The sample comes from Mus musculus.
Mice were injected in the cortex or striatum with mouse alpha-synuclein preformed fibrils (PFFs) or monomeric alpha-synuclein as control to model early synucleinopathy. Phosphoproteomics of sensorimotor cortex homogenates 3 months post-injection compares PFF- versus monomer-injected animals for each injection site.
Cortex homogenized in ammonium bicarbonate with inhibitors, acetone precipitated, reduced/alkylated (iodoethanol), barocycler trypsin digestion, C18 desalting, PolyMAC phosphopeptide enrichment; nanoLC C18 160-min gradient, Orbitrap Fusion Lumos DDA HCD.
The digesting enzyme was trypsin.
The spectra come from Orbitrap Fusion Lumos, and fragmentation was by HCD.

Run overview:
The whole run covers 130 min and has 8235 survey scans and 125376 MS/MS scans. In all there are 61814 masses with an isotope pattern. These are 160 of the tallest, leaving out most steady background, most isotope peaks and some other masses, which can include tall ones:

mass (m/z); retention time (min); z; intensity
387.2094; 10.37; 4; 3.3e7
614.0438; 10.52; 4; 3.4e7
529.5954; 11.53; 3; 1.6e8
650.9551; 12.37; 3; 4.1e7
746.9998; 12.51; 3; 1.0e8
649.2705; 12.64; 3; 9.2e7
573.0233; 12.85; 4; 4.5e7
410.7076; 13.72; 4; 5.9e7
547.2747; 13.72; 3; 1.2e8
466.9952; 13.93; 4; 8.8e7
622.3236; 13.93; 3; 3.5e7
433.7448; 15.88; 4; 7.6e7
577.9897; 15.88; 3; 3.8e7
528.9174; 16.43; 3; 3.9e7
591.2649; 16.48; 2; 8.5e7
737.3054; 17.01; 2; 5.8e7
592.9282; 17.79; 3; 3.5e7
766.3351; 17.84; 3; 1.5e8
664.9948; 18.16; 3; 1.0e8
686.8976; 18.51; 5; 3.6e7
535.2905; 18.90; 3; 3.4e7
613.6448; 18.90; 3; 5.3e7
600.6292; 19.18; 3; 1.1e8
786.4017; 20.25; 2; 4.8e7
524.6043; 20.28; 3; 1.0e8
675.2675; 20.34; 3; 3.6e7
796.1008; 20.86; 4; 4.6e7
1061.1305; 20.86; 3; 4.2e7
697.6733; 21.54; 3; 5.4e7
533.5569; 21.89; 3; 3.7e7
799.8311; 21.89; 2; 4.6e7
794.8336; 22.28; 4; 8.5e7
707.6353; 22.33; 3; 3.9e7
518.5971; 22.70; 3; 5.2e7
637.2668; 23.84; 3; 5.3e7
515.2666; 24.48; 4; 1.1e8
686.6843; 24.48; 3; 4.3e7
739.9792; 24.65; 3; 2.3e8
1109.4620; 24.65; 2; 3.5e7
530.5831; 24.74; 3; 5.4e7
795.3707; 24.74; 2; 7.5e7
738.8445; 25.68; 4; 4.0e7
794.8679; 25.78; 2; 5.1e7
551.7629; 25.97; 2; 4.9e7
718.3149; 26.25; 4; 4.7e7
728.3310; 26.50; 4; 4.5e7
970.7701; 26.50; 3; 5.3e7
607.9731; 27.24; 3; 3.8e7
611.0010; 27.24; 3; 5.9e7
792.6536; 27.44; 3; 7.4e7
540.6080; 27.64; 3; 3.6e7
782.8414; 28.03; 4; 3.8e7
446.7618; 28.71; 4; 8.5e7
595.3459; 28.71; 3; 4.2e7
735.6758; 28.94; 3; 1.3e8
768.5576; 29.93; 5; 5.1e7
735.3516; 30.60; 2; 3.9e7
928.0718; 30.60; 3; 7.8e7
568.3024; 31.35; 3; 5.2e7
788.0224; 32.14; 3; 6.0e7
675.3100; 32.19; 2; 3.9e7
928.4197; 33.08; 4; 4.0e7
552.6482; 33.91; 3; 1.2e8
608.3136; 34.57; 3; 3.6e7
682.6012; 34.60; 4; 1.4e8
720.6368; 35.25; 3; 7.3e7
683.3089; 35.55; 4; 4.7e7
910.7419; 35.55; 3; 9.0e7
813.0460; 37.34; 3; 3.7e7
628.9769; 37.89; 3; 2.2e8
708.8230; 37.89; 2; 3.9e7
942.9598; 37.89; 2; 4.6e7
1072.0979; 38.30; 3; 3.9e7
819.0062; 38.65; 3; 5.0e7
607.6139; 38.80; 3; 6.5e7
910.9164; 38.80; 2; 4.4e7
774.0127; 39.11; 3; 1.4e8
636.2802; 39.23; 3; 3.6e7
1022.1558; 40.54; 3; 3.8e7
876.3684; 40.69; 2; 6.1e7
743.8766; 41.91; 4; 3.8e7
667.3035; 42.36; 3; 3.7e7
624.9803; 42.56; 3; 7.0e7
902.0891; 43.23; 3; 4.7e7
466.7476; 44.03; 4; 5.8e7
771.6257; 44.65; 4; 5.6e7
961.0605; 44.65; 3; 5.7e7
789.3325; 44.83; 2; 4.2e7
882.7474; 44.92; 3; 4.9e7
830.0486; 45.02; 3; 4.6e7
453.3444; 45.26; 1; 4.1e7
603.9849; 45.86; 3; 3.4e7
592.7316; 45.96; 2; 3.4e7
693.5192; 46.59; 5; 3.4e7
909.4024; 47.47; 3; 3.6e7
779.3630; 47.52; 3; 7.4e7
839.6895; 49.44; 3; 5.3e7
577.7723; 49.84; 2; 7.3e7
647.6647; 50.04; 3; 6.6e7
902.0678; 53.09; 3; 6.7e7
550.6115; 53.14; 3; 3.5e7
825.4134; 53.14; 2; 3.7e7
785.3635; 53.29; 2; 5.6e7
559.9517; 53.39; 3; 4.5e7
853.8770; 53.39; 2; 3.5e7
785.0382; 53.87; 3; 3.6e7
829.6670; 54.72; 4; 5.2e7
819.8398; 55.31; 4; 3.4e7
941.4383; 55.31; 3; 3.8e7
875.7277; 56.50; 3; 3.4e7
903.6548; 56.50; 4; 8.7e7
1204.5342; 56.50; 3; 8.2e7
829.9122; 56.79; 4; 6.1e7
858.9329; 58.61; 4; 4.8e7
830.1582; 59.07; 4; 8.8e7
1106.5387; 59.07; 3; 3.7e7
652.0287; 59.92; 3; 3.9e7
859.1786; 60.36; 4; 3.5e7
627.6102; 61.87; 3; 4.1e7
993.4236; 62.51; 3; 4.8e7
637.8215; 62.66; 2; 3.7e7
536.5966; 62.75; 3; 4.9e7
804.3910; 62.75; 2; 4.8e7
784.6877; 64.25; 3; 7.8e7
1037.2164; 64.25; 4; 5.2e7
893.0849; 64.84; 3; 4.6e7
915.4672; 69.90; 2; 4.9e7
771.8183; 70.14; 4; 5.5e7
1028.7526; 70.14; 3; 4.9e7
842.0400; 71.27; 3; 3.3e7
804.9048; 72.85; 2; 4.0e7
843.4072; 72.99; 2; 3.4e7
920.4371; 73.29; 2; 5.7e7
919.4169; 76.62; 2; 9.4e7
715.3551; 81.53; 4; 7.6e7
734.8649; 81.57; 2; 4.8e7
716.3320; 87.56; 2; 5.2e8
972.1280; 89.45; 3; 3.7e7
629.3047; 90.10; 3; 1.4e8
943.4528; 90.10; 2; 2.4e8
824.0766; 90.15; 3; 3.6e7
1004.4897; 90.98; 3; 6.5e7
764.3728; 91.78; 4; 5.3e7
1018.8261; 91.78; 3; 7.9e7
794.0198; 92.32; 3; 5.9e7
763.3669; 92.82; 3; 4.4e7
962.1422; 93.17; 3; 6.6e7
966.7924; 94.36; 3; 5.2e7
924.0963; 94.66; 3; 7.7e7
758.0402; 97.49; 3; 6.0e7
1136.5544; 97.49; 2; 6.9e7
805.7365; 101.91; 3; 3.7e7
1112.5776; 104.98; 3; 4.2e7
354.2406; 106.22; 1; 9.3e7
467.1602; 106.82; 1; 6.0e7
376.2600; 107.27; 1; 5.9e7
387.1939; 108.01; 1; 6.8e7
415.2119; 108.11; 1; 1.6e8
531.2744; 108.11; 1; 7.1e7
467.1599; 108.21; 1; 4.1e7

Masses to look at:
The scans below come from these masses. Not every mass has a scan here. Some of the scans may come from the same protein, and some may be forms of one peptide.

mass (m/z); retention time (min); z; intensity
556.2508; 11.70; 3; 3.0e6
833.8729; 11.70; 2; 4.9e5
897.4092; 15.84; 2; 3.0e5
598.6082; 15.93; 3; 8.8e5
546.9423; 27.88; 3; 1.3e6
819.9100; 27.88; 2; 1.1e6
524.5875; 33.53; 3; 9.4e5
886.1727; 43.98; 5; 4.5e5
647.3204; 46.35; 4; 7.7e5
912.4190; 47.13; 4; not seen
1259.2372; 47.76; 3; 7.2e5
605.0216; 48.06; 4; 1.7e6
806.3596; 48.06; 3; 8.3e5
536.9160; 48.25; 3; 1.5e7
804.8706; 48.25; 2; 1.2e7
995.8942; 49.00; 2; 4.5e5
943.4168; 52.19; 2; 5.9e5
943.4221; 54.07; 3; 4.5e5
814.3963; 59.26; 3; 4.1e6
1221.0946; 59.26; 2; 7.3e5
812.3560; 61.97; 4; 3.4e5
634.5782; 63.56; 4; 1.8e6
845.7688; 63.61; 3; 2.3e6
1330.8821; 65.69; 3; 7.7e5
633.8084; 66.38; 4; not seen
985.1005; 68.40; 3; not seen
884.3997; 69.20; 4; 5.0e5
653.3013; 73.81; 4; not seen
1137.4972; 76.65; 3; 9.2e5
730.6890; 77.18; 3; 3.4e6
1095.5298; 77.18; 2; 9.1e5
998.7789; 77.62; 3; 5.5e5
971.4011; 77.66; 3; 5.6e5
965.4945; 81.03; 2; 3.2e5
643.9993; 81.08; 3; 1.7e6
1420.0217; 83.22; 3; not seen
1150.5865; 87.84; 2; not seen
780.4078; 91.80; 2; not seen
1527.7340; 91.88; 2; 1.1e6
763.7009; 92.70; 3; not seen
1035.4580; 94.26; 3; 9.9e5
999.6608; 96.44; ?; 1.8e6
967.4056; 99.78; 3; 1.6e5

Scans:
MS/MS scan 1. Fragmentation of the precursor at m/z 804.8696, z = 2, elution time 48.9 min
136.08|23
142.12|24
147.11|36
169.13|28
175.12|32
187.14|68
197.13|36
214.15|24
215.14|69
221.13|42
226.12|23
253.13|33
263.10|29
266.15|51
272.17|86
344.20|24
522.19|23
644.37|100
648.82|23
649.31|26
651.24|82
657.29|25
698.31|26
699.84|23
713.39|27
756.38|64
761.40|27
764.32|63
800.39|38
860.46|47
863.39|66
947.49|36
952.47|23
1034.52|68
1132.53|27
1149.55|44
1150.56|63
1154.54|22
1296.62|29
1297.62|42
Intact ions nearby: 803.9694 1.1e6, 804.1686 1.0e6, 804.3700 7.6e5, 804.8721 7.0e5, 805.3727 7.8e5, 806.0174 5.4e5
Best hit: LTFDSSFS[Phospho]PNTGKK
ID confidence: 99%
From: Non-selective voltage-gated ion channel VDAC1 (Vdac1, Q60932)
Interpreted peaks:
644.37,y6+
215.14,b2+
1034.52,y10-H3PO4+
187.14,a2+
1150.56,y11-H3PO4+ isotope
860.46,y8-H3PO4+
1149.55,y11-H3PO4+
1297.62,y12-H3PO4+ isotope
197.13,b2-H2O+
947.49,y9-H3PO4+
147.11,y1+
1296.62,y12-H3PO4+
1132.53,y10+
713.39,y7-H3PO4+
649.31,y12-H3PO4++ isotope
344.20,b3-H2O+
648.82,y12-H3PO4++

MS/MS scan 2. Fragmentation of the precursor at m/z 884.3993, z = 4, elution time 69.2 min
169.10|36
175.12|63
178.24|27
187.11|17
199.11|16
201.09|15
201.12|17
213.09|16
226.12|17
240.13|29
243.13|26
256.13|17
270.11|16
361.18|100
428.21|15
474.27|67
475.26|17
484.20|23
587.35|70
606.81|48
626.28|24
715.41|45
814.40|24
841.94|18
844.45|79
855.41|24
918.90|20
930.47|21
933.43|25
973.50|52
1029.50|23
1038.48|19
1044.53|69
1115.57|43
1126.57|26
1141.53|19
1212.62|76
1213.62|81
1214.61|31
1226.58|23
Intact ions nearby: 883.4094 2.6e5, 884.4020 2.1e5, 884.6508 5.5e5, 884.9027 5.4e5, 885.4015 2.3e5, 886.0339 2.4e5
Best hit: VDGPDVALKDS[Phospho]DQVAQSDGEESPAAEEQLLGER
ID confidence: 45%
Other candidates: VDGPDVALKDSDQVAQSDGEES[Phospho]PAAEEQLLGER (confidence 30%); VDGPDVALKDSDQVAQS[Phospho]DGEESPAAEEQLLGER (confidence 15%)
Same sequence; the site is what is uncertain.
From: Protein transport protein Sec31A (Sec31a, Q3UPL0)
Interpreted peaks for the first candidate:
361.18,y3+
1213.62,y11+ isotope
844.45,y7+
1212.62,y11+
587.35,y5+
1044.53,y9+
474.27,y4+
175.12,y1+
973.50,y8+
606.81,y11++
715.41,y6+
1115.57,y10+
169.10,internal PA
240.13,internal PAA
484.20,b5+
187.11,a2+
256.13,internal SPA
213.09,internal PD
270.11,internal DGP
201.09,internal AE

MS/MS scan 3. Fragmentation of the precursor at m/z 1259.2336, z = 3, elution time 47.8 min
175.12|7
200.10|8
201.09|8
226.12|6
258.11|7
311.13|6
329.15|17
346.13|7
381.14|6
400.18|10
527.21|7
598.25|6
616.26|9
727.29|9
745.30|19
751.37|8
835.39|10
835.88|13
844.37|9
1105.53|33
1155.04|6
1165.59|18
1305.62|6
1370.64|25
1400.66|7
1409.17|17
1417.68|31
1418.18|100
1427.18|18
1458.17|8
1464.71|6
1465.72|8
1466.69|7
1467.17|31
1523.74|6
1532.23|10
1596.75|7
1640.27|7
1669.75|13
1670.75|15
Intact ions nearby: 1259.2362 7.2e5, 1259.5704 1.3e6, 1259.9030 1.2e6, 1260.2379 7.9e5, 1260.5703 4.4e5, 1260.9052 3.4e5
Best hit: AGAEASEEVPQTSLSSARPGT[Phospho]PSDHQPQEATQFER
ID confidence: 40%
Other candidates: AGAEASEEVPQTS[Phospho]LSSARPGTPSDHQPQEATQFER (confidence 15%); AGAEASEEVPQTSLSS[Phospho]ARPGTPSDHQPQEATQFER (confidence 15%); AGAEASEEVPQTSLS[Phospho]SARPGTPSDHQPQEATQFER (confidence 10%)
Same sequence; the site is what is uncertain.
From: GRB10-interacting GYF protein 2 (Gigyf2, Q6Y7W8), if the peptide is right
Interpreted peaks for the first candidate:
1418.18,y26-H3PO4++ isotope
1105.53,y9+
1417.68,y26-H3PO4++
1370.64,b14+
745.30,b8+
329.15,b4+
1670.75,y14+ isotope
1669.75,y14+
835.88,y14++ isotope
835.39,y14++
400.18,b5+
727.29,b8-H2O+
844.37,b9+
616.26,b7+
201.09,internal AE
200.10,b3+
751.37,y6+
175.12,y1+
346.13,internal SEE
258.11,internal QE
311.13,b4-H2O+
226.12,y3++
598.25,b7-H2O+

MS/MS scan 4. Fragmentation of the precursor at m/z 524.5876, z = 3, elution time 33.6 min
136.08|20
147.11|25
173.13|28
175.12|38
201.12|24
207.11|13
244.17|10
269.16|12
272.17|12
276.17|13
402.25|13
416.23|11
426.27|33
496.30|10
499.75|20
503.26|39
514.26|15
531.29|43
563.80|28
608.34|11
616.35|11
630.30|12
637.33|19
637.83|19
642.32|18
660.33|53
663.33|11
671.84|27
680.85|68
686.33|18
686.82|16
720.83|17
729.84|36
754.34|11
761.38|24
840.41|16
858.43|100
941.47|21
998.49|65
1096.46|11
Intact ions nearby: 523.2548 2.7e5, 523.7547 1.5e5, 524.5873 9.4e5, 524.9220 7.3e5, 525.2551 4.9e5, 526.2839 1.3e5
Best hit: ISFKGT[Phospho]PTEEQVR
ID confidence: 99%
From: RasGAP-activating-like protein 1 (Rasal1, Q9Z268)
Interpreted peaks:
858.43,y7+
680.85,y12-H3PO4++
998.49,y9-H3PO4+
660.33,y5+
531.29,y4+
175.12,y1+
729.84,y12++
563.80,y10-H3PO4++
173.13,a2+
761.38,y6+
201.12,b2+
941.47,y8-H3PO4+
499.75,y9-H3PO4++
637.83,y11-H3PO4++ isotope
637.33,y11-H3PO4++
642.32,y5-H2O+
686.33,y11++
720.83,y12-H2O++
840.41,y7-H2O+
514.26,y4-NH3+
402.25,y3+
276.17,internal FK
1096.46,y9+
616.35,b6-H3PO4+

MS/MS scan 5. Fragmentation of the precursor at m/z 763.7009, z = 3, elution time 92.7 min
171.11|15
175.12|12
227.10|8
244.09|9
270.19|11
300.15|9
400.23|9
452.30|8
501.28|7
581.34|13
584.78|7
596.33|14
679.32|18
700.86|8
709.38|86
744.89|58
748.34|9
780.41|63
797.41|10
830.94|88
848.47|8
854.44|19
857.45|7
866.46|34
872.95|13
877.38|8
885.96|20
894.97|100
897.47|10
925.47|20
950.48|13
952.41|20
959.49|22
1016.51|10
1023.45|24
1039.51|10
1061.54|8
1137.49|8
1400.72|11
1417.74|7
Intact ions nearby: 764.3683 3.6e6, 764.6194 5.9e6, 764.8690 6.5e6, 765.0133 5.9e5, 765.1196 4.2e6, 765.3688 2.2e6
Best hit: EGANEGATAAPELSALEEAFRR
ID confidence: 90%
From: Tubulin polymerization-promoting protein (Tppp, Q7TQD2)
Interpreted peaks:
894.97,y17++
830.94,y15++
709.38,y12++
780.41,y14++
744.89,y13++
866.46,y16++
959.49,y18++
885.96,y17-H2O++
596.33,y10++
950.48,y18-H2O++
175.12,y1+
1400.72,y12-NH3+
1016.51,y19++
244.09,internal NE
700.86,y12-NH3++
1061.54,y9-NH3+
227.10,internal PE
1417.74,y12+
857.45,y16-H2O++

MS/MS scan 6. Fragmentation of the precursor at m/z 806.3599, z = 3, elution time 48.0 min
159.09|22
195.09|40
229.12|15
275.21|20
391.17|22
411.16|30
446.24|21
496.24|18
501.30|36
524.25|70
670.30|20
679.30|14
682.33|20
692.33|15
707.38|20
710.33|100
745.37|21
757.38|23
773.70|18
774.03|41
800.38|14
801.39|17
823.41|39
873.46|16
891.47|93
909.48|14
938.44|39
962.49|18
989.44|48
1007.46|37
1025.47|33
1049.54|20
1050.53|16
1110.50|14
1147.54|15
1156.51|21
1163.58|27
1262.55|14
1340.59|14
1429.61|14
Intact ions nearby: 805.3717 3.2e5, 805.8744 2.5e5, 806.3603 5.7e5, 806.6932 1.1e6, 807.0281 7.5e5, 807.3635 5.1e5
Best hit: HGTDLWIDSMNSAPSHS[Phospho]PEKK
ID confidence: 95%
From: ADP-ribosylation factor GTPase-activating protein 2 (Arfgap2, Q99K28)
Interpreted peaks:
710.33,b6+
891.47,y8-H3PO4+
524.25,b5+
989.44,y8+
774.03,p-H3PO4+++ isotope
195.09,b2+
823.41,b7+
938.44,b8+
1007.46,b9-H2O+
501.30,y4+
1025.47,b9+
411.16,b4+
1163.58,y11-H3PO4+
159.09,Imm-W
446.24,y8-H3PO4++
1156.51,b10+
275.21,y2+
682.33,a6+
670.30,b12-H2O++
1049.54,y10-H3PO4+
707.38,y6-H3PO4+
773.70,p-H3PO4+++
229.12,internal DL
679.30,b12++

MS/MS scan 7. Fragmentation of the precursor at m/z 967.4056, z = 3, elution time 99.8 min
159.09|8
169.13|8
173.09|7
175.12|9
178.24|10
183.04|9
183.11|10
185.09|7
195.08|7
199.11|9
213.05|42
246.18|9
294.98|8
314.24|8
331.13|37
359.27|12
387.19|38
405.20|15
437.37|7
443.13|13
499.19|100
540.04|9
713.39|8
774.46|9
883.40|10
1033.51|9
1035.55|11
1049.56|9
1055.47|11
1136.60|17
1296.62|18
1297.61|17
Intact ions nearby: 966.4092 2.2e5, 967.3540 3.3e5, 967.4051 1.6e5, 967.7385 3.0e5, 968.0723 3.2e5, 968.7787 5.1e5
Best hit: QAC[Carbamidomethyl]S[Phospho]PC[Carbamidomethyl]SSQSSSSGIC[Carbamidomethyl]TDFWDLLVK
ID confidence: 30%
Other candidates: QAC[Carbamidomethyl]SPC[Carbamidomethyl]SSQSSS[Phospho]SGIC[Carbamidomethyl]TDFWDLLVK (confidence 5%); QAC[Carbamidomethyl]SPC[Carbamidomethyl]SSQSSSS[Phospho]GIC[Carbamidomethyl]TDFWDLLVK (confidence 5%); QAC[Carbamidomethyl]SPC[Carbamidomethyl]SSQS[Phospho]SSSGIC[Carbamidomethyl]TDFWDLLVK (confidence 5%)
Same sequence; the site is what is uncertain.
From: E3 ubiquitin-protein ligase HUWE1 (Huwe1, Q7TMY8), if the peptide is right
Interpreted peaks for the first candidate:
1296.62,y10+
1136.60,y9+
359.27,y3+
1035.55,y8+
246.18,y2+
159.09,Imm-W

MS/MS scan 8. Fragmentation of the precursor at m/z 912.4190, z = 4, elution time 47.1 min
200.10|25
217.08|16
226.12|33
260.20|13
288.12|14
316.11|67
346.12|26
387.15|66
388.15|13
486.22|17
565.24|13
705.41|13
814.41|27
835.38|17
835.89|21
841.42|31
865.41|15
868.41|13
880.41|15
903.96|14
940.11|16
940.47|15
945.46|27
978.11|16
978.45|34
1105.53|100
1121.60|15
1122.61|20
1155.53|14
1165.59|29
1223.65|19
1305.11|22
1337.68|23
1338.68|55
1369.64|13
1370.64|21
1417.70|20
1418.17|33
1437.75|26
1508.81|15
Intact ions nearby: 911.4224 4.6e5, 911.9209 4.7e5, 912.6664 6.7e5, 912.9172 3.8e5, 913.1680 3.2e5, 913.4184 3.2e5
Best hit: AGAASEEVPQTSLSSARPGT[Phospho]PSDHQPQEATQFER
ID confidence: 15%
Other candidates: AGAASEEVPQTS[Phospho]LSSARPGTPSDHQPQEATQFER (confidence 15%); AGAASEEVPQTSLS[Phospho]SARPGTPSDHQPQEATQFER (confidence 10%); AGAASEEVPQTSLSS[Phospho]ARPGTPSDHQPQEATQFER (confidence 10%)
Same sequence; the site is what is uncertain.
From: a variant or close relative of GRB10-interacting GYF protein 2 (Gigyf2, Q6Y7W8), if the peptide is right
Interpreted peaks for the first candidate:
1105.53,y9+
978.45,y26+++ isotope
226.12,y3++
346.12,internal SEE
200.10,b3+
1305.11,y24-H3PO4++
1370.64,y11+
835.89,y14++ isotope
835.38,y14++
978.11,y26+++
940.47,b20-H3PO4++
880.41,y32++++
288.12,internal ASE
565.24,internal PSDHQ

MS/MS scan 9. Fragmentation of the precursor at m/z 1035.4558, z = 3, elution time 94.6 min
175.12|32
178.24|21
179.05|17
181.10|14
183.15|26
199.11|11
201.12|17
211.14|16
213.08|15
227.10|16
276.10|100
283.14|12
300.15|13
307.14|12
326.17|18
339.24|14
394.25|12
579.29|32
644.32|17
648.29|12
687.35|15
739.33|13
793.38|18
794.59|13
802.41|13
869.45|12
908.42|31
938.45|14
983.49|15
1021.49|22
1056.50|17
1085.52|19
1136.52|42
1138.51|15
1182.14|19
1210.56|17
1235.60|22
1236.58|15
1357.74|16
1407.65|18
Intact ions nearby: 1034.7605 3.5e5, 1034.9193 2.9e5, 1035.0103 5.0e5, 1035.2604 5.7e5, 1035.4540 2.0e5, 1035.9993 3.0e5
Best hit: KPIT[Phospho]PDLLMT[Phospho]PSDQGDVDLDVDFAADR
ID confidence: 65%
Other candidates: KPIT[Phospho]PDLLMTPS[Phospho]DQGDVDLDVDFAADR (confidence 15%); KPITPDLLMT[Phospho]PS[Phospho]DQGDVDLDVDFAADR (confidence 10%)
Same sequence; the site is what is uncertain.
From: Sodium-dependent proline transporter (Slc6a7, Q6PGE7)
Interpreted peaks for the first candidate:
1136.52,y10+
175.12,y1+
579.29,y5+
908.42,y8+
1021.49,y9+
1235.60,y11+
326.17,internal PDL
793.38,y7+
1407.65,y13+
181.10,y3++
339.24,b3+
300.15,b5-H2O++

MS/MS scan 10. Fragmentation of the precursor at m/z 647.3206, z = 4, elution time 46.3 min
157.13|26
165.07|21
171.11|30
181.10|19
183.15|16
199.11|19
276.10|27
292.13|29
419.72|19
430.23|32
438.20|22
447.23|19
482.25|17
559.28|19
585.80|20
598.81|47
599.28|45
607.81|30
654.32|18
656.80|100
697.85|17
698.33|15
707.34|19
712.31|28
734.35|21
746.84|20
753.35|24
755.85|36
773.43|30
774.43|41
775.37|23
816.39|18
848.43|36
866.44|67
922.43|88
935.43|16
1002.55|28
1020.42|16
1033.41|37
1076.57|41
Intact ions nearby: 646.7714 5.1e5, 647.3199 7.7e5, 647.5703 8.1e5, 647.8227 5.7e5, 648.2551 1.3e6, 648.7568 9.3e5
Best hit: ALEQSHSLPLPTPSSTS[Phospho]PTKGNTR
ID confidence: 45%
Other candidates: ALEQSHSLPLPTPSS[Phospho]TSPTKGNTR (confidence 20%); ALEQSHSLPLPTPS[Phospho]STSPTKGNTR (confidence 10%); ALEQSHSLPLPTPSST[Phospho]SPTKGNTR (confidence 10%)
Same sequence; the site is what is uncertain.
From: Guanine nucleotide exchange factor DBS (Mcf2l, E9PXE2)
Interpreted peaks for the first candidate:
656.80,y12++
866.44,b8+
1076.57,b10+
848.43,b8-H2O+
755.85,y14++
773.43,y7+
171.11,internal PT-CO
607.81,y12-H3PO4++
157.13,a2+
753.35,b7+
438.20,y12+++
746.84,y14-H2O++
199.11,internal PT
447.23,y4+
181.10,internal PT-H2O
559.28,y11-H3PO4++
482.25,b9++

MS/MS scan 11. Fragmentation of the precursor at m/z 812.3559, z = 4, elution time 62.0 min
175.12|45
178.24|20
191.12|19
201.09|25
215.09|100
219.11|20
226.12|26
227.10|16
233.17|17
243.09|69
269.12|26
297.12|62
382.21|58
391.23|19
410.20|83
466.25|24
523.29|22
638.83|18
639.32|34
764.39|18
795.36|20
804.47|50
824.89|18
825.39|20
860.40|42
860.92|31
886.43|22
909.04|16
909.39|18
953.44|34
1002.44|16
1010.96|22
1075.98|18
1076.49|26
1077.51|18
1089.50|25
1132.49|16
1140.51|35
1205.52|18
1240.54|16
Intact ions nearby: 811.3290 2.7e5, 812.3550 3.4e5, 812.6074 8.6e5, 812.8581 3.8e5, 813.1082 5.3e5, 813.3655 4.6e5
Best hit: [Gln->pyro-Glu]-QNALLFAEEEDGEAGAEDKRS[Phospho]QEEAPGHR
ID confidence: 90%
From: Neurosecretory protein VGF (Vgf, Q0VGU4)
Interpreted peaks:
410.20,b4+
297.12,b3+
382.21,a4+
175.12,y1+
860.40,y16-H3PO4++
953.44,y18-H3PO4++
226.12,internal APG
269.12,a3+
466.25,y4+
523.29,b5+
1010.96,y19-H3PO4++
825.39,y15-H3PO4++ isotope
824.89,y15-H3PO4++
909.39,y16++
638.83,y11-H3PO4++
1002.44,y18++

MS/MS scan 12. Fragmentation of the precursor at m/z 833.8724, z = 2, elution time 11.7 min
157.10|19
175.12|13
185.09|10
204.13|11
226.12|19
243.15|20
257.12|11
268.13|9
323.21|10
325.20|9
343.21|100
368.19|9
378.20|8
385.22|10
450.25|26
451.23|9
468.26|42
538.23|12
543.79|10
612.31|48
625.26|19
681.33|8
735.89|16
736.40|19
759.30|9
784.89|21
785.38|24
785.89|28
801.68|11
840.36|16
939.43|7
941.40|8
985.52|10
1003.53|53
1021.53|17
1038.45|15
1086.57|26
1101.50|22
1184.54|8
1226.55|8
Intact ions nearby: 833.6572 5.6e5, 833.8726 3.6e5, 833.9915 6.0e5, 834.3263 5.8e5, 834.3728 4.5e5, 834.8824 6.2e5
Best hit: AANKT[Phospho]PPKS[Phospho]PGDPAR
ID confidence: 99%
From: Tubulin polymerization-promoting protein (Tppp, Q7TQD2)
Interpreted peaks:
343.21,y3+
1003.53,y10-H3PO4+
612.31,y6+
468.26,b5-H3PO4+
785.38,p-H3PO4++ isotope
1101.50,y10+
784.89,p-H3PO4++
243.15,internal NK
175.12,y1+
257.12,b3+
323.21,internal PPK
385.22,b4+
325.20,y3-H2O+
368.19,b4-NH3+
1226.55,b12-H3PO4+
681.33,y7-H3PO4+
1184.54,y11-H3PO4+

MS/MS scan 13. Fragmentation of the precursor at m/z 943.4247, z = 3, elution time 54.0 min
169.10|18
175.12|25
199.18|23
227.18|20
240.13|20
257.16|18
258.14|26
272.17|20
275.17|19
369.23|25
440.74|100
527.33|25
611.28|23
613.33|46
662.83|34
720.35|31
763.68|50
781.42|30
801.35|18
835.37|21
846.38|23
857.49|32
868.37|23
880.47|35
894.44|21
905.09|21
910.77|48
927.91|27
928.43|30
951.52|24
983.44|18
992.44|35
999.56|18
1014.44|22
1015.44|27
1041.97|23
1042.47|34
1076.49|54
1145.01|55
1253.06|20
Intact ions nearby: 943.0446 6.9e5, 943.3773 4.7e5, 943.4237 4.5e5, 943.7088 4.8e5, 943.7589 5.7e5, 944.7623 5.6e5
Best hit: LLSQHS[Phospho]VEYHDDELSDLRGESYR
ID confidence: 98%
From: 480-kDa ankyrinG (Ank3, W6PPR4)
Interpreted peaks:
440.74,y7++
1145.01,y19-H3PO4++
1076.49,y18-H3PO4++
910.77,p-H3PO4+++
992.44,y16++
880.47,y7+
1042.47,y17++ isotope
662.83,y11++
720.35,y12++
927.91,y15++
175.12,y1+
199.18,a2+
611.28,y5+
846.38,y14++
1041.97,y17++
227.18,b2+
983.44,y16-H2O++

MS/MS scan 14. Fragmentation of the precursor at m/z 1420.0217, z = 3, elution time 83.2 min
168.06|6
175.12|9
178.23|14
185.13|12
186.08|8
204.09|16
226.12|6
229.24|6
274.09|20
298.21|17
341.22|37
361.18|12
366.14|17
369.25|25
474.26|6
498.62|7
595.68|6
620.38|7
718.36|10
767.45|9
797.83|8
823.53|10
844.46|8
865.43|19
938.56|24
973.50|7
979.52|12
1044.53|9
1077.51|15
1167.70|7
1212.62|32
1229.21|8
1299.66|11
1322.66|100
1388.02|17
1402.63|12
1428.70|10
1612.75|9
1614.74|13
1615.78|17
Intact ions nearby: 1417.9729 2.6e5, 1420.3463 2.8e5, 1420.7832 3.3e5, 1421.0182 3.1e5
Best hit: IALALNKVDGPDVALKDS[Phospho]DQVAQSDGEESPAAEEQLLGER
ID confidence: 55%
Other candidates: IALALNKVDGPDVALKDSDQVAQS[Phospho]DGEESPAAEEQLLGER (confidence 35%)
Same sequence; the site is what is uncertain.
From: Protein transport protein Sec31A (Sec31a, Q3UPL0)
Interpreted peaks for the first candidate:
1322.66,b25++
1212.62,y11+
369.25,b4+
938.56,b9+
298.21,b3+
1614.74,y15+
185.13,b2+
361.18,y3+
1299.66,y12+
823.53,b8+
1428.70,y13+
1044.53,y9+
175.12,y1+
844.46,y7+
973.50,y8+
474.26,y4+

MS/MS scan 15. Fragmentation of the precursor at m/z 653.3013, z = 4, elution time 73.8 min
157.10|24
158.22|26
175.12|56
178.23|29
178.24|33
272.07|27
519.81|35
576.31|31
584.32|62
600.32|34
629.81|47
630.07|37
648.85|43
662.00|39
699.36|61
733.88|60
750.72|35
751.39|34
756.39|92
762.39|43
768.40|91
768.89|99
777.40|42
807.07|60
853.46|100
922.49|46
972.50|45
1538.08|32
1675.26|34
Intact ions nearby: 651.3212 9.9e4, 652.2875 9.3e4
Best hit: GLLHGWS[Phospho]QSS[Phospho]TEEVPRDVVPTR
ID confidence: 60%
Other candidates: GLLHGWSQS[Phospho]S[Phospho]TEEVPRDVVPTR (confidence 15%); GLLHGWS[Phospho]QS[Phospho]STEEVPRDVVPTR (confidence 10%); GLLHGWS[Phospho]QSST[Phospho]EEVPRDVVPTR (confidence 5%)
Same sequence; the site is what is uncertain.
From: Sorbin and SH3 domain-containing protein 2 (Sorbs2, Q3UTJ2)
Interpreted peaks for the first candidate:
584.32,y10++
699.36,y12++
733.88,y13-H3PO4++
175.12,y1+
648.85,y11++
777.40,y14-H3PO4++
519.81,y9++

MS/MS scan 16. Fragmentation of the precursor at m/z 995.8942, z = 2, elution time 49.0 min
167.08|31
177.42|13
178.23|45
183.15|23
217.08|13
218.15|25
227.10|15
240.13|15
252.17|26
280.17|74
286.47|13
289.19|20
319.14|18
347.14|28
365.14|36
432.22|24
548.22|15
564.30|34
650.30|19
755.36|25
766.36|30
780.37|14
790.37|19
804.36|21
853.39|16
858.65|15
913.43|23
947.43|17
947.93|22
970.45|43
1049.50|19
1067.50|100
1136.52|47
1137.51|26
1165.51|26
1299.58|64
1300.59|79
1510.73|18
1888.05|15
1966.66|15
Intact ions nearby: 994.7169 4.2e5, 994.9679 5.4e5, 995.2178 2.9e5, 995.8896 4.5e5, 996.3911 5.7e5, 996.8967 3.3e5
Best hit: ESS[Phospho]PLYS[Phospho]PGFSDSTSAAK
ID confidence: 95%
From: Microtubule-associated protein 1B (Map1b, P14873)
Interpreted peaks:
1067.50,y11+
1300.59,y13-H3PO4+ isotope
1299.58,y13-H3PO4+
1136.52,y12-H3PO4+
970.45,y10+
564.30,y6+
766.36,y8+
218.15,y2+
913.43,y9+
804.36,y15++
289.19,y3+
650.30,y13-H3PO4++
1049.50,y11-H2O+
217.08,b2+

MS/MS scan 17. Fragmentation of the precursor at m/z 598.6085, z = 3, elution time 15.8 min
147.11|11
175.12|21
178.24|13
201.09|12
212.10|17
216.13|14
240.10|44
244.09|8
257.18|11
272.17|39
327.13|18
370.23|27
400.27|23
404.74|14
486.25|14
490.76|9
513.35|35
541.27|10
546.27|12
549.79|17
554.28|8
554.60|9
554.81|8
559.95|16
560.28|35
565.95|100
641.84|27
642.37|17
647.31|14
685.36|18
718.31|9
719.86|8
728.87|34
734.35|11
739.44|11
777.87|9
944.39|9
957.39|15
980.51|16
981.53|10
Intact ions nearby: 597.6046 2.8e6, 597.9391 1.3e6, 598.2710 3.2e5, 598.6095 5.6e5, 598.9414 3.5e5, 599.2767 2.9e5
Best hit: [Gln->pyro-Glu]-QQSSSSKGDS[Phospho]PELKPR
ID confidence: 99%
From: Disabled homolog 2-interacting protein (Dab2ip, Q3UHC7)
Interpreted peaks:
565.95,p-H3PO4+++
240.10,b2+
272.17,y2+
513.35,y4+
728.87,y14-H3PO4++
370.23,y6++
641.84,y12-H3PO4++
400.27,y3+
175.12,y1+
685.36,y13-H3PO4++
327.13,b3+
212.10,a2+
980.51,y9-H3PO4+
957.39,b10-H3PO4+
647.31,y11++
404.74,y7-H3PO4++
216.13,internal SK
257.18,y4++
734.35,y13++
739.44,y6+
490.76,y9-H3PO4++
777.87,y14++
554.81,y10-H3PO4++

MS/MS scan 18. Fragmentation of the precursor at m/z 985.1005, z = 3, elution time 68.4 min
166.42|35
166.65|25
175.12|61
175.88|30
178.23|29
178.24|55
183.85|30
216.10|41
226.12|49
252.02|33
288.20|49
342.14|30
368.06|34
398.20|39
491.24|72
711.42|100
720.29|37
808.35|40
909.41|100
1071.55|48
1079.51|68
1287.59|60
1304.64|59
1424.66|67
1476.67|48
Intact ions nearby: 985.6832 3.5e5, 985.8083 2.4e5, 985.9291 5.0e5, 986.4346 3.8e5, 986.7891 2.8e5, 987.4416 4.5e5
Best hit: LPSVS[Phospho]DENENQLAGDGPAGLTTSEGAMGR
ID confidence: 45%
Other candidates: LPS[Phospho]VSDENENQLAGDGPAGLTTSEGAMGR (confidence 45%)
Same sequence; the site is what is uncertain.
From: Consortin (Cnst, Q8CBC4)
Interpreted peaks for the first candidate:
909.41,y9+
491.24,y5+
1079.51,y11+
175.12,y1+
1287.59,y14-NH3+
226.12,internal GPA
1476.67,y16+
808.35,y8+

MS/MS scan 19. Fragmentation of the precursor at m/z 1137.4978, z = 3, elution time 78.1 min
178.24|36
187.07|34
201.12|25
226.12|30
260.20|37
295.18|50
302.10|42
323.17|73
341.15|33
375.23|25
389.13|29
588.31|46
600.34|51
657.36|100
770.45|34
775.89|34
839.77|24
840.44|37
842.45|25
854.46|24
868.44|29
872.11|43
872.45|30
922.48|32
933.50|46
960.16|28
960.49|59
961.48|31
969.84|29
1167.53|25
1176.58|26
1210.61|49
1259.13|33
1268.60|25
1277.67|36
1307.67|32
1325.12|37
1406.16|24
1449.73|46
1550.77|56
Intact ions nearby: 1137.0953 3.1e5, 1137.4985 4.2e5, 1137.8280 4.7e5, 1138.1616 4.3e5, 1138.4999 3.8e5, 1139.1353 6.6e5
Best hit: LSDGEYIS[Phospho]DGEEGEDAITGDTDKYLGPQDLK
ID confidence: 80%
Other candidates: LSDGEY[Phospho]ISDGEEGEDAITGDTDKYLGPQDLK (confidence 5%)
Same sequence; the site is what is uncertain.
From: 480-kDa ankyrinG (Ank3, W6PPR4)
Interpreted peaks for the first candidate:
657.36,y6+
1550.77,y14+
600.34,y5+
933.50,y8+
1449.73,y13+
302.10,internal DGE
260.20,y2+
1277.67,y11+
770.45,y7+
775.89,y14++
341.15,internal PQD
389.13,internal SDGE
375.23,y3+
1167.53,y22-NH3++
201.12,b2+
1406.16,y26-H3PO4++

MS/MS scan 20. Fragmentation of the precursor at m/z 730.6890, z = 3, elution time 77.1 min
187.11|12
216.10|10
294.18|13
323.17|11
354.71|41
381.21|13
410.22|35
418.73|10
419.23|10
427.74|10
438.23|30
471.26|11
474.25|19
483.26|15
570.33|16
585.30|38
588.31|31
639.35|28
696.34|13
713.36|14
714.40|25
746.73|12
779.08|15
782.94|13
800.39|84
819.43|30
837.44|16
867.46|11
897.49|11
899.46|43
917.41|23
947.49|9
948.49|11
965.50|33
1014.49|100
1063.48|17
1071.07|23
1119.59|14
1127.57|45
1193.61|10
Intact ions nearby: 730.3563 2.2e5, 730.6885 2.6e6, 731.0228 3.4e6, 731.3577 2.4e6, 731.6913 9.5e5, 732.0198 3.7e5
Best hit: KLGGDVS[Phospho]PTQIDVSQFGSFK
ID confidence: 99%
From: Microtubule-associated protein 1B (Map1b, P14873)
Interpreted peaks:
1014.49,y9+
800.39,y7+
1127.57,y10+
899.46,y8+
585.30,y5+
965.50,b10-H3PO4+
438.23,y4+
639.35,b7-H3PO4+
917.41,b9-H2O+
1063.48,b10+
570.33,b6+
483.26,b10-H3PO4++
713.36,y6+
696.34,y6-NH3+
294.18,y2+
381.21,y3+
187.11,internal VS
471.26,b5+
419.23,b9-H3PO4++
216.10,internal SQ
1193.61,b12-H3PO4+

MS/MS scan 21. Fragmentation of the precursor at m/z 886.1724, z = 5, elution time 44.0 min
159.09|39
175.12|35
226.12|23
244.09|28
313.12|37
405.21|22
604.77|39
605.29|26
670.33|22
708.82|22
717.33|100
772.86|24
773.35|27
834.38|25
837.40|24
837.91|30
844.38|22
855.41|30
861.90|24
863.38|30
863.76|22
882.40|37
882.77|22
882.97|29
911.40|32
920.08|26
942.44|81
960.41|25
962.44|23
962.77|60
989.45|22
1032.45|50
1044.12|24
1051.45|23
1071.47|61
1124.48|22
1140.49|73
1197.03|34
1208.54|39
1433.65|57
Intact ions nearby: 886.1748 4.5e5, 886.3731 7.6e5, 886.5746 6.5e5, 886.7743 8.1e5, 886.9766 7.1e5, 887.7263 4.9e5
Best hit: QDS[Phospho]QDNC[Carbamidomethyl]KGWNEGALGGHLSESGVEEEPQHESGQHQTER
ID confidence: 90%
From: Raftlin-2 (Rftn2, Q8CHX7)
Interpreted peaks:
717.33,y12++
942.44,y8+
1140.49,y20++
1071.47,y9+
962.77,y27+++ isotope
1433.65,y12+
1032.45,y18++
604.77,y10++
1208.54,y10+
159.09,Imm-W
313.12,b3-H3PO4+
175.12,y1+
1197.03,y21++
855.41,y7+
882.97,p-NH3^5 isotope
244.09,b2+
773.35,y13-NH3++
837.40,y7-H2O+
772.86,y13-H2O++
226.12,internal PQ
962.44,y27+++
1124.48,y31+++
882.77,p-NH3^5
708.82,y12-NH3++
670.33,y5+
405.21,y3+

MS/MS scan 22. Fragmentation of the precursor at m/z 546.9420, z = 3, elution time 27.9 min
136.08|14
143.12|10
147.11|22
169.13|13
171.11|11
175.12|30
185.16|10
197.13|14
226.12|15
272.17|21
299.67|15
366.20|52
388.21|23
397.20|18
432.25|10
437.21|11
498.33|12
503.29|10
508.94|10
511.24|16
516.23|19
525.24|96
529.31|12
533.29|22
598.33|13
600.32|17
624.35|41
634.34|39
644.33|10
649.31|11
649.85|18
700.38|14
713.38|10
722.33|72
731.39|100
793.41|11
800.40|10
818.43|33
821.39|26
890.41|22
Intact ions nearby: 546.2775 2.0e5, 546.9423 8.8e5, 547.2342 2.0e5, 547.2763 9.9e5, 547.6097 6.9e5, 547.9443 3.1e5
Best hit: VIRS[Phospho]ADVSPTTEGVK
ID confidence: 99%
From: Tripartite motif-containing protein 2 (Trim2, Q9ESN6)
Interpreted peaks:
731.39,y7+
722.33,b6+
366.20,y7++
624.35,b6-H3PO4+
634.34,y6+
818.43,y8+
821.39,b7+
533.29,y5+
890.41,b8-H2O+
147.11,y1+
713.38,y7-H2O+
432.25,y4+
185.16,a2+

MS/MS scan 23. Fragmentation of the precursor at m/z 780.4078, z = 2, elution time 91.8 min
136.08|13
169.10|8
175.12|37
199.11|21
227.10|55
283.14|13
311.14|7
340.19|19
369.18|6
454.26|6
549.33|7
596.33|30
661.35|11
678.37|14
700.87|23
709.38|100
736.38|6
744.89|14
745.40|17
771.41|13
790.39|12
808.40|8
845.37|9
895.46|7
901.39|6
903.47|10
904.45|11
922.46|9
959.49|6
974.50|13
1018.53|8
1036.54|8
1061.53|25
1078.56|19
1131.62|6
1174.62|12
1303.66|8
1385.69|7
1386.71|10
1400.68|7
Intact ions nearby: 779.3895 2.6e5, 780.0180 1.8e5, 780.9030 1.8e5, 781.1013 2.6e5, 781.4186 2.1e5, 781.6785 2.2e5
Against scan 5, the neutral mass is about 729.28 Da lighter. Recurring here: that scan's y1+, y10++, y12++ and y13++.
Best hit: AAPELSALEEAFRR
ID confidence: 99%
From: Tubulin polymerization-promoting protein (Tppp, Q7TQD2)
Interpreted peaks:
709.38,y12++
227.10,internal PE
175.12,y1+
596.33,y10++
1061.53,y9-NH3+
700.87,y12-NH3++
199.11,internal PE-CO
1078.56,y9+
340.19,internal PEL
745.40,y13++ isotope
744.89,y13++
678.37,y5+
771.41,p-H2O++
974.50,y8-NH3+
790.39,y6-NH3+
1174.62,y10-NH3+
661.35,y5-NH3+
903.47,y7-NH3+
1386.71,b13+ isotope
1303.66,y11-NH3+
169.10,internal AP
549.33,y4+
1385.69,b13+
369.18,b4+
736.38,y13-NH3++

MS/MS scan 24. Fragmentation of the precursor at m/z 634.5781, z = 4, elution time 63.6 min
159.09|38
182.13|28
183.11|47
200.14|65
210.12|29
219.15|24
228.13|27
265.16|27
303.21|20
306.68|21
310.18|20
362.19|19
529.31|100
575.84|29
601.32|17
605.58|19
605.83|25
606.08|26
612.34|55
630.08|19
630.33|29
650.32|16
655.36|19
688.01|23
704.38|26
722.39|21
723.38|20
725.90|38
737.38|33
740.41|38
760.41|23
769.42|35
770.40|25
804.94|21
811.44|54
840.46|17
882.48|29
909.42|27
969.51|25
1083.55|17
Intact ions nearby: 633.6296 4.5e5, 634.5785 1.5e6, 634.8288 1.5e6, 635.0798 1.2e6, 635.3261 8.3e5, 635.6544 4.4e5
Best hit: QVVFLQRPVTWNSAAQT[Phospho]PERK
ID confidence: 99%
From: Raftlin-2 (Rftn2, Q8CHX7)
Interpreted peaks:
529.31,y4+
200.14,a2+
612.34,y5-H3PO4+
811.44,y7-H3PO4+
159.09,Imm-W
725.90,b12-H2O++
740.41,y6-H3PO4+
769.42,b13-H2O++
575.84,b10-H2O++
630.33,p-NH3++++
882.48,y8-H3PO4+
210.12,b2-H2O+
228.13,b2+
265.16,y4++
909.42,y7+
969.51,y9-H3PO4+
688.01,y17+++
804.94,b14-H2O++
306.68,y5-H3PO4++
303.21,y2+
310.18,b3-NH3+
630.08,p-H2O++++
1083.55,y10-H3PO4+
650.32,y16+++

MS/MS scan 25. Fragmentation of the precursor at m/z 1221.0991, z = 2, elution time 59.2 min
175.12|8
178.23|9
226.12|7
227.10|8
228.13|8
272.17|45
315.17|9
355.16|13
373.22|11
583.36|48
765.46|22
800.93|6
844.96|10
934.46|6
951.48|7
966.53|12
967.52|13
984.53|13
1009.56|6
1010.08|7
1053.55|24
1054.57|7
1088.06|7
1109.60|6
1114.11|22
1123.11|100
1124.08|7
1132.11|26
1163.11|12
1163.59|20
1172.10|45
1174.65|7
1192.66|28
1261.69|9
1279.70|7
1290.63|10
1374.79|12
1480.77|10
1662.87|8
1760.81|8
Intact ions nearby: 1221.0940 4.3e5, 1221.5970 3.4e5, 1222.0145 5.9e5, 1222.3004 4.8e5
Best hit: VQSLEGEKLS[Phospho]PKSDIS[Phospho]PLTPR
ID confidence: 90%
From: Microtubule-associated protein 1B (Map1b, P14873)
Interpreted peaks:
583.36,y5+
1172.10,p-H3PO4++
272.17,y2+
1192.66,y11-H3PO4+
1053.55,b10-H3PO4+
765.46,y7-H3PO4+
984.53,b9+
967.52,b9-NH3+
966.53,b9-H2O+
373.22,y3+
1290.63,y11+
1480.77,b14-H3PO4+
315.17,b3+
175.12,y1+
1760.81,b16-H3PO4+
228.13,b2+
800.93,y14-H3PO4++

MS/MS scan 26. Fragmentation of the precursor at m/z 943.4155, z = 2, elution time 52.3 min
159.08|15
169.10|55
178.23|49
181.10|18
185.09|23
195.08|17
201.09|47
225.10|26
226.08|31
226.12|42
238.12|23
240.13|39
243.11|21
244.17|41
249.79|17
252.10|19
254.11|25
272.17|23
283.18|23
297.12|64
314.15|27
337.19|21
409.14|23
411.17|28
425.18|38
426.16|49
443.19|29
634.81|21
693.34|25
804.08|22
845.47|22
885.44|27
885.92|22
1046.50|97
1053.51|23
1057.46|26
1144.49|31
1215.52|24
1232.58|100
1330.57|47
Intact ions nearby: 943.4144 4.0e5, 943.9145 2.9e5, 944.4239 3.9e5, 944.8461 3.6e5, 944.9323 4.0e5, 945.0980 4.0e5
Best hit: QNAEIWSSTEETVS[Phospho]PK
ID confidence: 98%
From: Sorbin and SH3 domain-containing protein 2 (Sorbs2, Q3UTJ2)
Interpreted peaks:
1232.58,y11-H3PO4+
1046.50,y10-H3PO4+
297.12,b3-NH3+
426.16,b4-NH3+
1330.57,y11+
201.09,internal AE
244.17,y2+
425.18,b4-H2O+
226.08,b2-NH3+
1144.49,y10+
443.19,b4+
411.17,y3+
314.15,b3+
225.10,b2-H2O+
1057.46,y9+
243.11,b2+

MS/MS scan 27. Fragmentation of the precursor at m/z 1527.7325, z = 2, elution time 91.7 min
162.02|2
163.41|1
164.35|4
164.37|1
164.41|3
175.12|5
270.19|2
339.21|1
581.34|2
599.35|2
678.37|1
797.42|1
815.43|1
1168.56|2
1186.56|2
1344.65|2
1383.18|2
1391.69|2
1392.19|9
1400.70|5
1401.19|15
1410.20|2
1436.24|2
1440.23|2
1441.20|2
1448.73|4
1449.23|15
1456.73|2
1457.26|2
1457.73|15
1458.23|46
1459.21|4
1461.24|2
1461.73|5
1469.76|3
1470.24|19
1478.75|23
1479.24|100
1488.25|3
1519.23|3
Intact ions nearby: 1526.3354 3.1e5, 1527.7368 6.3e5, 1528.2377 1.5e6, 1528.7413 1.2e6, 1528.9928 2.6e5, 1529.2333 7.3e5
Best hit: RLSLESEGANEGATAAPELS[Phospho]ALEEAFRR
ID confidence: 55%
Other candidates: RLSLESEGANEGAT[Phospho]AAPELSALEEAFRR (confidence 25%); RLSLES[Phospho]EGANEGATAAPELSALEEAFRR (confidence 5%)
Same sequence; the site is what is uncertain.
From: Tubulin polymerization-promoting protein (Tppp, Q7TQD2)
Interpreted peaks for the first candidate:
1478.75,p-H3PO4++
1401.19,y27-H3PO4++ isotope
175.12,y1+
1400.70,y27-H3PO4++
1519.23,p-NH3++
599.35,b5+
1391.69,b27-H3PO4++
270.19,b2+
581.34,b5-H2O+
1168.56,b11-H2O+
1186.56,b11+
797.42,b7-H2O+
339.21,b3-H2O+
815.43,b7+
678.37,y5+

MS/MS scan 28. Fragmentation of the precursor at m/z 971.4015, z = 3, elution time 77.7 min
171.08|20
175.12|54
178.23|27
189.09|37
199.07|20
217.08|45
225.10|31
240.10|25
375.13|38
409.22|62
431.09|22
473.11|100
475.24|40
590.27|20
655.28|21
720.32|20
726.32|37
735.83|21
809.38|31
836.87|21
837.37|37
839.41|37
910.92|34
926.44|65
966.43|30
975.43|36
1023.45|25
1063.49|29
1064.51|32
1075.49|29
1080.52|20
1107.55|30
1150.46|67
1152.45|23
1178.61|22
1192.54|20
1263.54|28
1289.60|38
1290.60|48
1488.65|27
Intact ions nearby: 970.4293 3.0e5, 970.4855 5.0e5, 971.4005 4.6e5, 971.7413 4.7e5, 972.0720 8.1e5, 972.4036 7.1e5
Best hit: SEQSSM[Oxidation]SIEFGQES[Phospho]PEHSLAMDFSR
ID confidence: 85%
From: Microtubule-associated protein 1B (Map1b, P14873)
Interpreted peaks:
926.44,y8+
409.22,y3+
175.12,y1+
1290.60,y11+ isotope
217.08,b2+
1289.60,y11+
837.37,y15-H3PO4++ isotope
189.09,a2+
839.41,y7+
726.32,y6+
1063.49,y9+
836.87,y15-H3PO4++
655.28,y5+
199.07,b2-H2O+
1192.54,y10+

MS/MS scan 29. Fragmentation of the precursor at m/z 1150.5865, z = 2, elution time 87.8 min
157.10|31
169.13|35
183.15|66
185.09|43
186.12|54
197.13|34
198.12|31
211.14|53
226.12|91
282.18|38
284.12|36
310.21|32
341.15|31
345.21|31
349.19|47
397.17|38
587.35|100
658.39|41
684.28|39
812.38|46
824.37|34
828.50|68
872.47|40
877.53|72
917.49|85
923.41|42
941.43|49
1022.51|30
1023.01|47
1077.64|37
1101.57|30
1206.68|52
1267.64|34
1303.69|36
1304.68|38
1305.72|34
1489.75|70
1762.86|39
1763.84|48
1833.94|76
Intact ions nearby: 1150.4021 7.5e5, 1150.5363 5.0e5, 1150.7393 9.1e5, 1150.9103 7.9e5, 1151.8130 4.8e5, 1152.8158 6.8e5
Best hit: GVVPLAGTDGETTTQGLDGLLER selected as M+1
ID confidence: 60%
From: Fructose-bisphosphate aldolase C (Aldoc, P05063), if the peptide is right
Interpreted peaks:
587.35,y5+
1489.75,y14+
1023.01,y20++ isotope
872.47,y8+
1762.86,y17+
1303.69,y12+
157.10,b2+
1022.51,y20++

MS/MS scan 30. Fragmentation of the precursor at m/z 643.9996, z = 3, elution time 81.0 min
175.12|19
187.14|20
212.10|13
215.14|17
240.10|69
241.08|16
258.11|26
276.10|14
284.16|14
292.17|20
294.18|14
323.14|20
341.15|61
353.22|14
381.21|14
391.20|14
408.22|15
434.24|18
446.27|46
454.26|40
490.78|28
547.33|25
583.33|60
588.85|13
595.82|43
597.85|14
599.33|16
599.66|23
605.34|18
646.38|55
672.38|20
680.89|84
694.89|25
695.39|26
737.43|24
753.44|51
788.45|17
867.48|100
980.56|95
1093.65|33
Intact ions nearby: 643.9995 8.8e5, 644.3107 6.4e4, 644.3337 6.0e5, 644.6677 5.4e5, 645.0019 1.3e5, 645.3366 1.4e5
Best hit: EQTLS[Phospho]PTIINGLHSIAR
ID confidence: 99%
From: Protein transport protein Sec31A (Sec31a, Q3UPL0)
Interpreted peaks:
867.48,y8+
980.56,y9+
680.89,y13-H3PO4++
240.10,b2-H2O+
341.15,b3-H2O+
583.33,y5+
646.38,y12++
753.44,y7+
446.27,y4+
1093.65,y10+
490.78,y9++
258.11,b2+
547.33,y10++
737.43,y14-H3PO4++
292.17,y5++
187.14,internal TL-CO
175.12,y1+
434.24,y8++
215.14,internal TL
241.08,b2-NH3+
597.85,y11++
588.85,y11-H2O++

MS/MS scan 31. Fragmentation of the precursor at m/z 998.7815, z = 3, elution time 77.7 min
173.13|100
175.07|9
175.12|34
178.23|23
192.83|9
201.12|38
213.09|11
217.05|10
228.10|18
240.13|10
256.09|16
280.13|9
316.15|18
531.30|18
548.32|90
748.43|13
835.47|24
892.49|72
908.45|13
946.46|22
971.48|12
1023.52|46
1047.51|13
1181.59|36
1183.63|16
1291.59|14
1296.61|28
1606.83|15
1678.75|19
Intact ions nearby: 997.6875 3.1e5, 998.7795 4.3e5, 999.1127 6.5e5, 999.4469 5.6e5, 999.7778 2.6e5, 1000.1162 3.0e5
Best hit: SLDSAETYSQHAQS[Phospho]LDGTMGSSIPLYR
ID confidence: 30%
Other candidates: SLDSAETYS[Phospho]QHAQSLDGTMGSSIPLYR (confidence 25%); SLDSAET[Phospho]YSQHAQSLDGTMGSSIPLYR (confidence 15%); SLDS[Phospho]AETYSQHAQSLDGTMGSSIPLYR (confidence 10%)
Same sequence; the site is what is uncertain.
From: Sorbin and SH3 domain-containing protein 2 (Sorbs2, Q3UTJ2)
Interpreted peaks for the first candidate:
173.13,a2+
548.32,y4+
892.49,y8+
1023.52,y9+
201.12,b2+
1181.59,y11+
175.12,y1+
1296.61,y12+
835.47,y7+
316.15,b3+
531.30,y4-NH3+
748.43,y6+
175.07,internal SS

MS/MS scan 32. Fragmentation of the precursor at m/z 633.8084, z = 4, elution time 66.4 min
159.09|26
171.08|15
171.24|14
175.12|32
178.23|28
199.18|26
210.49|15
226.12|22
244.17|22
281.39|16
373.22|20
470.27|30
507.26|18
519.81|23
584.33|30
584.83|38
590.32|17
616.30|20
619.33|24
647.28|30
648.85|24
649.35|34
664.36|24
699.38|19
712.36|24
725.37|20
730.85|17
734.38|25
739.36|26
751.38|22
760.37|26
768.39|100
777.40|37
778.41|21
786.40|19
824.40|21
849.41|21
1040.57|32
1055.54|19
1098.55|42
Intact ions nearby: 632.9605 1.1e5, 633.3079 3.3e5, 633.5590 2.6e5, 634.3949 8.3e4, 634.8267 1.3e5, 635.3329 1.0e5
Best hit: GLLHGWSQSS[Phospho]TEEVPRDVVPTR selected as M+2
ID confidence: 45%
Other candidates: GLLHGWSQS[Phospho]STEEVPRDVVPTR selected as M+2 (confidence 25%); GLLHGWS[Phospho]QSSTEEVPRDVVPTR selected as M+2 (confidence 10%); GLLHGWSQSST[Phospho]EEVPRDVVPTR selected as M+2 (confidence 5%)
Same sequence; the site is what is uncertain.
From: Sorbin and SH3 domain-containing protein 2 (Sorbs2, Q3UTJ2)
Interpreted peaks for the first candidate:
584.83,y10++ isotope
777.40,y14-H3PO4++
649.35,y11++ isotope
175.12,y1+
470.27,y8++
584.33,y10++
159.09,Imm-W
664.36,b6+
648.85,y11++
519.81,y9++
751.38,b7+
373.22,y3+
699.38,y12++

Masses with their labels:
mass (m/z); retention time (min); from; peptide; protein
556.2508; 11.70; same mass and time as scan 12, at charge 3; AANKT[Phospho]PPKS[Phospho]PGDPAR; Tppp
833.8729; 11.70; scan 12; AANKT[Phospho]PPKS[Phospho]PGDPAR; Tppp
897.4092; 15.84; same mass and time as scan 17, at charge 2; [Gln->pyro-Glu]-QQSSSSKGDS[Phospho]PELKPR; Dab2ip
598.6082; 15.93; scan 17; [Gln->pyro-Glu]-QQSSSSKGDS[Phospho]PELKPR; Dab2ip
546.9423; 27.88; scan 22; VIRS[Phospho]ADVSPTTEGVK; Trim2
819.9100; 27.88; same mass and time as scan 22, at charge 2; VIRS[Phospho]ADVSPTTEGVK; Trim2
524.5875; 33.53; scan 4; ISFKGT[Phospho]PTEEQVR; Rasal1
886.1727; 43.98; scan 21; QDS[Phospho]QDNC[Carbamidomethyl]KGWNEGALGGHLSESGVEEEPQHESGQHQTER; Rftn2
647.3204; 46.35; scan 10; ALEQSHSLPLPTPSSTS[Phospho]PTKGNTR (site uncertain); Mcf2l
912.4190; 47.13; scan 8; AGAASEEVPQTSLSSARPGT[Phospho]PSDHQPQEATQFER (only a guess); a variant or close relative of Gigyf2, if the peptide is right
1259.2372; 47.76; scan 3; AGAEASEEVPQTSLSSARPGT[Phospho]PSDHQPQEATQFER (only a guess); Gigyf2, if the peptide is right
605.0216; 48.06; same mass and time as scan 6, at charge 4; HGTDLWIDSMNSAPSHS[Phospho]PEKK; Arfgap2
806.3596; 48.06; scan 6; HGTDLWIDSMNSAPSHS[Phospho]PEKK; Arfgap2
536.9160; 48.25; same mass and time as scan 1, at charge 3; LTFDSSFS[Phospho]PNTGKK; Vdac1
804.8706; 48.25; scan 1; LTFDSSFS[Phospho]PNTGKK; Vdac1
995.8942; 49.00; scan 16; ESS[Phospho]PLYS[Phospho]PGFSDSTSAAK; Map1b
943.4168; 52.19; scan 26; QNAEIWSSTEETVS[Phospho]PK; Sorbs2
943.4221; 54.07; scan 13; LLSQHS[Phospho]VEYHDDELSDLRGESYR; Ank3
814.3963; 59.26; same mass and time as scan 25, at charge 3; VQSLEGEKLS[Phospho]PKSDIS[Phospho]PLTPR; Map1b
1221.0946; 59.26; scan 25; VQSLEGEKLS[Phospho]PKSDIS[Phospho]PLTPR; Map1b
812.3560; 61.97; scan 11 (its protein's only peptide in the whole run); [Gln->pyro-Glu]-QNALLFAEEEDGEAGAEDKRS[Phospho]QEEAPGHR; Vgf (rests on one peptide)
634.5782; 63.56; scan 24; QVVFLQRPVTWNSAAQT[Phospho]PERK; Rftn2
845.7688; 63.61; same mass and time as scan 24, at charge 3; QVVFLQRPVTWNSAAQT[Phospho]PERK; Rftn2
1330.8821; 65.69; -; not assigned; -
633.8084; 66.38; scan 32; GLLHGWSQSS[Phospho]TEEVPRDVVPTR selected as M+2 (site uncertain); Sorbs2
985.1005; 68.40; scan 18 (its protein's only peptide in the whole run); LPSVS[Phospho]DENENQLAGDGPAGLTTSEGAMGR (site uncertain); Cnst (rests on one peptide)
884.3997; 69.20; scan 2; VDGPDVALKDS[Phospho]DQVAQSDGEESPAAEEQLLGER (site uncertain); Sec31a
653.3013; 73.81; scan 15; GLLHGWS[Phospho]QSS[Phospho]TEEVPRDVVPTR (site uncertain); Sorbs2
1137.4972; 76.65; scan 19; LSDGEYIS[Phospho]DGEEGEDAITGDTDKYLGPQDLK (site uncertain); Ank3
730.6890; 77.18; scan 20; KLGGDVS[Phospho]PTQIDVSQFGSFK; Map1b
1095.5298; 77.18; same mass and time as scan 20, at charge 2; KLGGDVS[Phospho]PTQIDVSQFGSFK; Map1b
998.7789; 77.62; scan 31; SLDSAETYSQHAQS[Phospho]LDGTMGSSIPLYR (site uncertain); Sorbs2
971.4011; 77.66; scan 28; SEQSSM[Oxidation]SIEFGQES[Phospho]PEHSLAMDFSR; Map1b
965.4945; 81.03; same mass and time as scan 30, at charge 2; EQTLS[Phospho]PTIINGLHSIAR; Sec31a
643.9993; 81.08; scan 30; EQTLS[Phospho]PTIINGLHSIAR; Sec31a
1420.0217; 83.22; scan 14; IALALNKVDGPDVALKDS[Phospho]DQVAQSDGEESPAAEEQLLGER (site uncertain); Sec31a
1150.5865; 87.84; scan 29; GVVPLAGTDGETTTQGLDGLLER selected as M+1 (uncertain); Aldoc, if the peptide is right
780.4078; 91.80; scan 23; AAPELSALEEAFRR; Tppp
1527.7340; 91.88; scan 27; RLSLESEGANEGATAAPELS[Phospho]ALEEAFRR (site uncertain); Tppp
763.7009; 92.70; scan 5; EGANEGATAAPELSALEEAFRR; Tppp
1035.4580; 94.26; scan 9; KPIT[Phospho]PDLLMT[Phospho]PSDQGDVDLDVDFAADR (site uncertain); Slc6a7
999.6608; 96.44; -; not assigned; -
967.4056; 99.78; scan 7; QAC[Carbamidomethyl]S[Phospho]PC[Carbamidomethyl]SSQSSSSGIC[Carbamidomethyl]TDFWDLLVK (only a guess); Huwe1, if the peptide is right

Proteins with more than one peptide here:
- Scans 2, 14 and 30: 3 peptides of Protein transport protein Sec31A (Sec31a, Q3UPL0). These scans cover residues 503-542 and 1169-1185 of its 1230 residues.
- Scans 5, 12, 23 and 27: 4 peptides of Tubulin polymerization-promoting protein (Tppp, Q7TQD2). These scans cover residues 11-25 and 29-56 of its 218 residues.
- Scans 13 and 19: 2 peptides of 480-kDa ankyrinG (Ank3, W6PPR4). These scans cover residues 860-890 and 2430-2452 of its 4332 residues.
- Scans 15, 26, 31 and 32: 3 peptides of Sorbin and SH3 domain-containing protein 2 (Sorbs2, Q3UTJ2). These scans cover residues 130-156, 443-458 and 568-589 of its 1180 residues.
- Scans 16, 20, 25 and 28: 4 peptides of Microtubule-associated protein 1B (Map1b, P14873). These scans cover residues 1491-1510, 1636-1660 and 1766-1804 of its 2464 residues.
- Scans 21 and 24: 2 peptides of Raftlin-2 (Rftn2, Q8CHX7). These scans cover residues 187-225 and 392-412 of its 500 residues.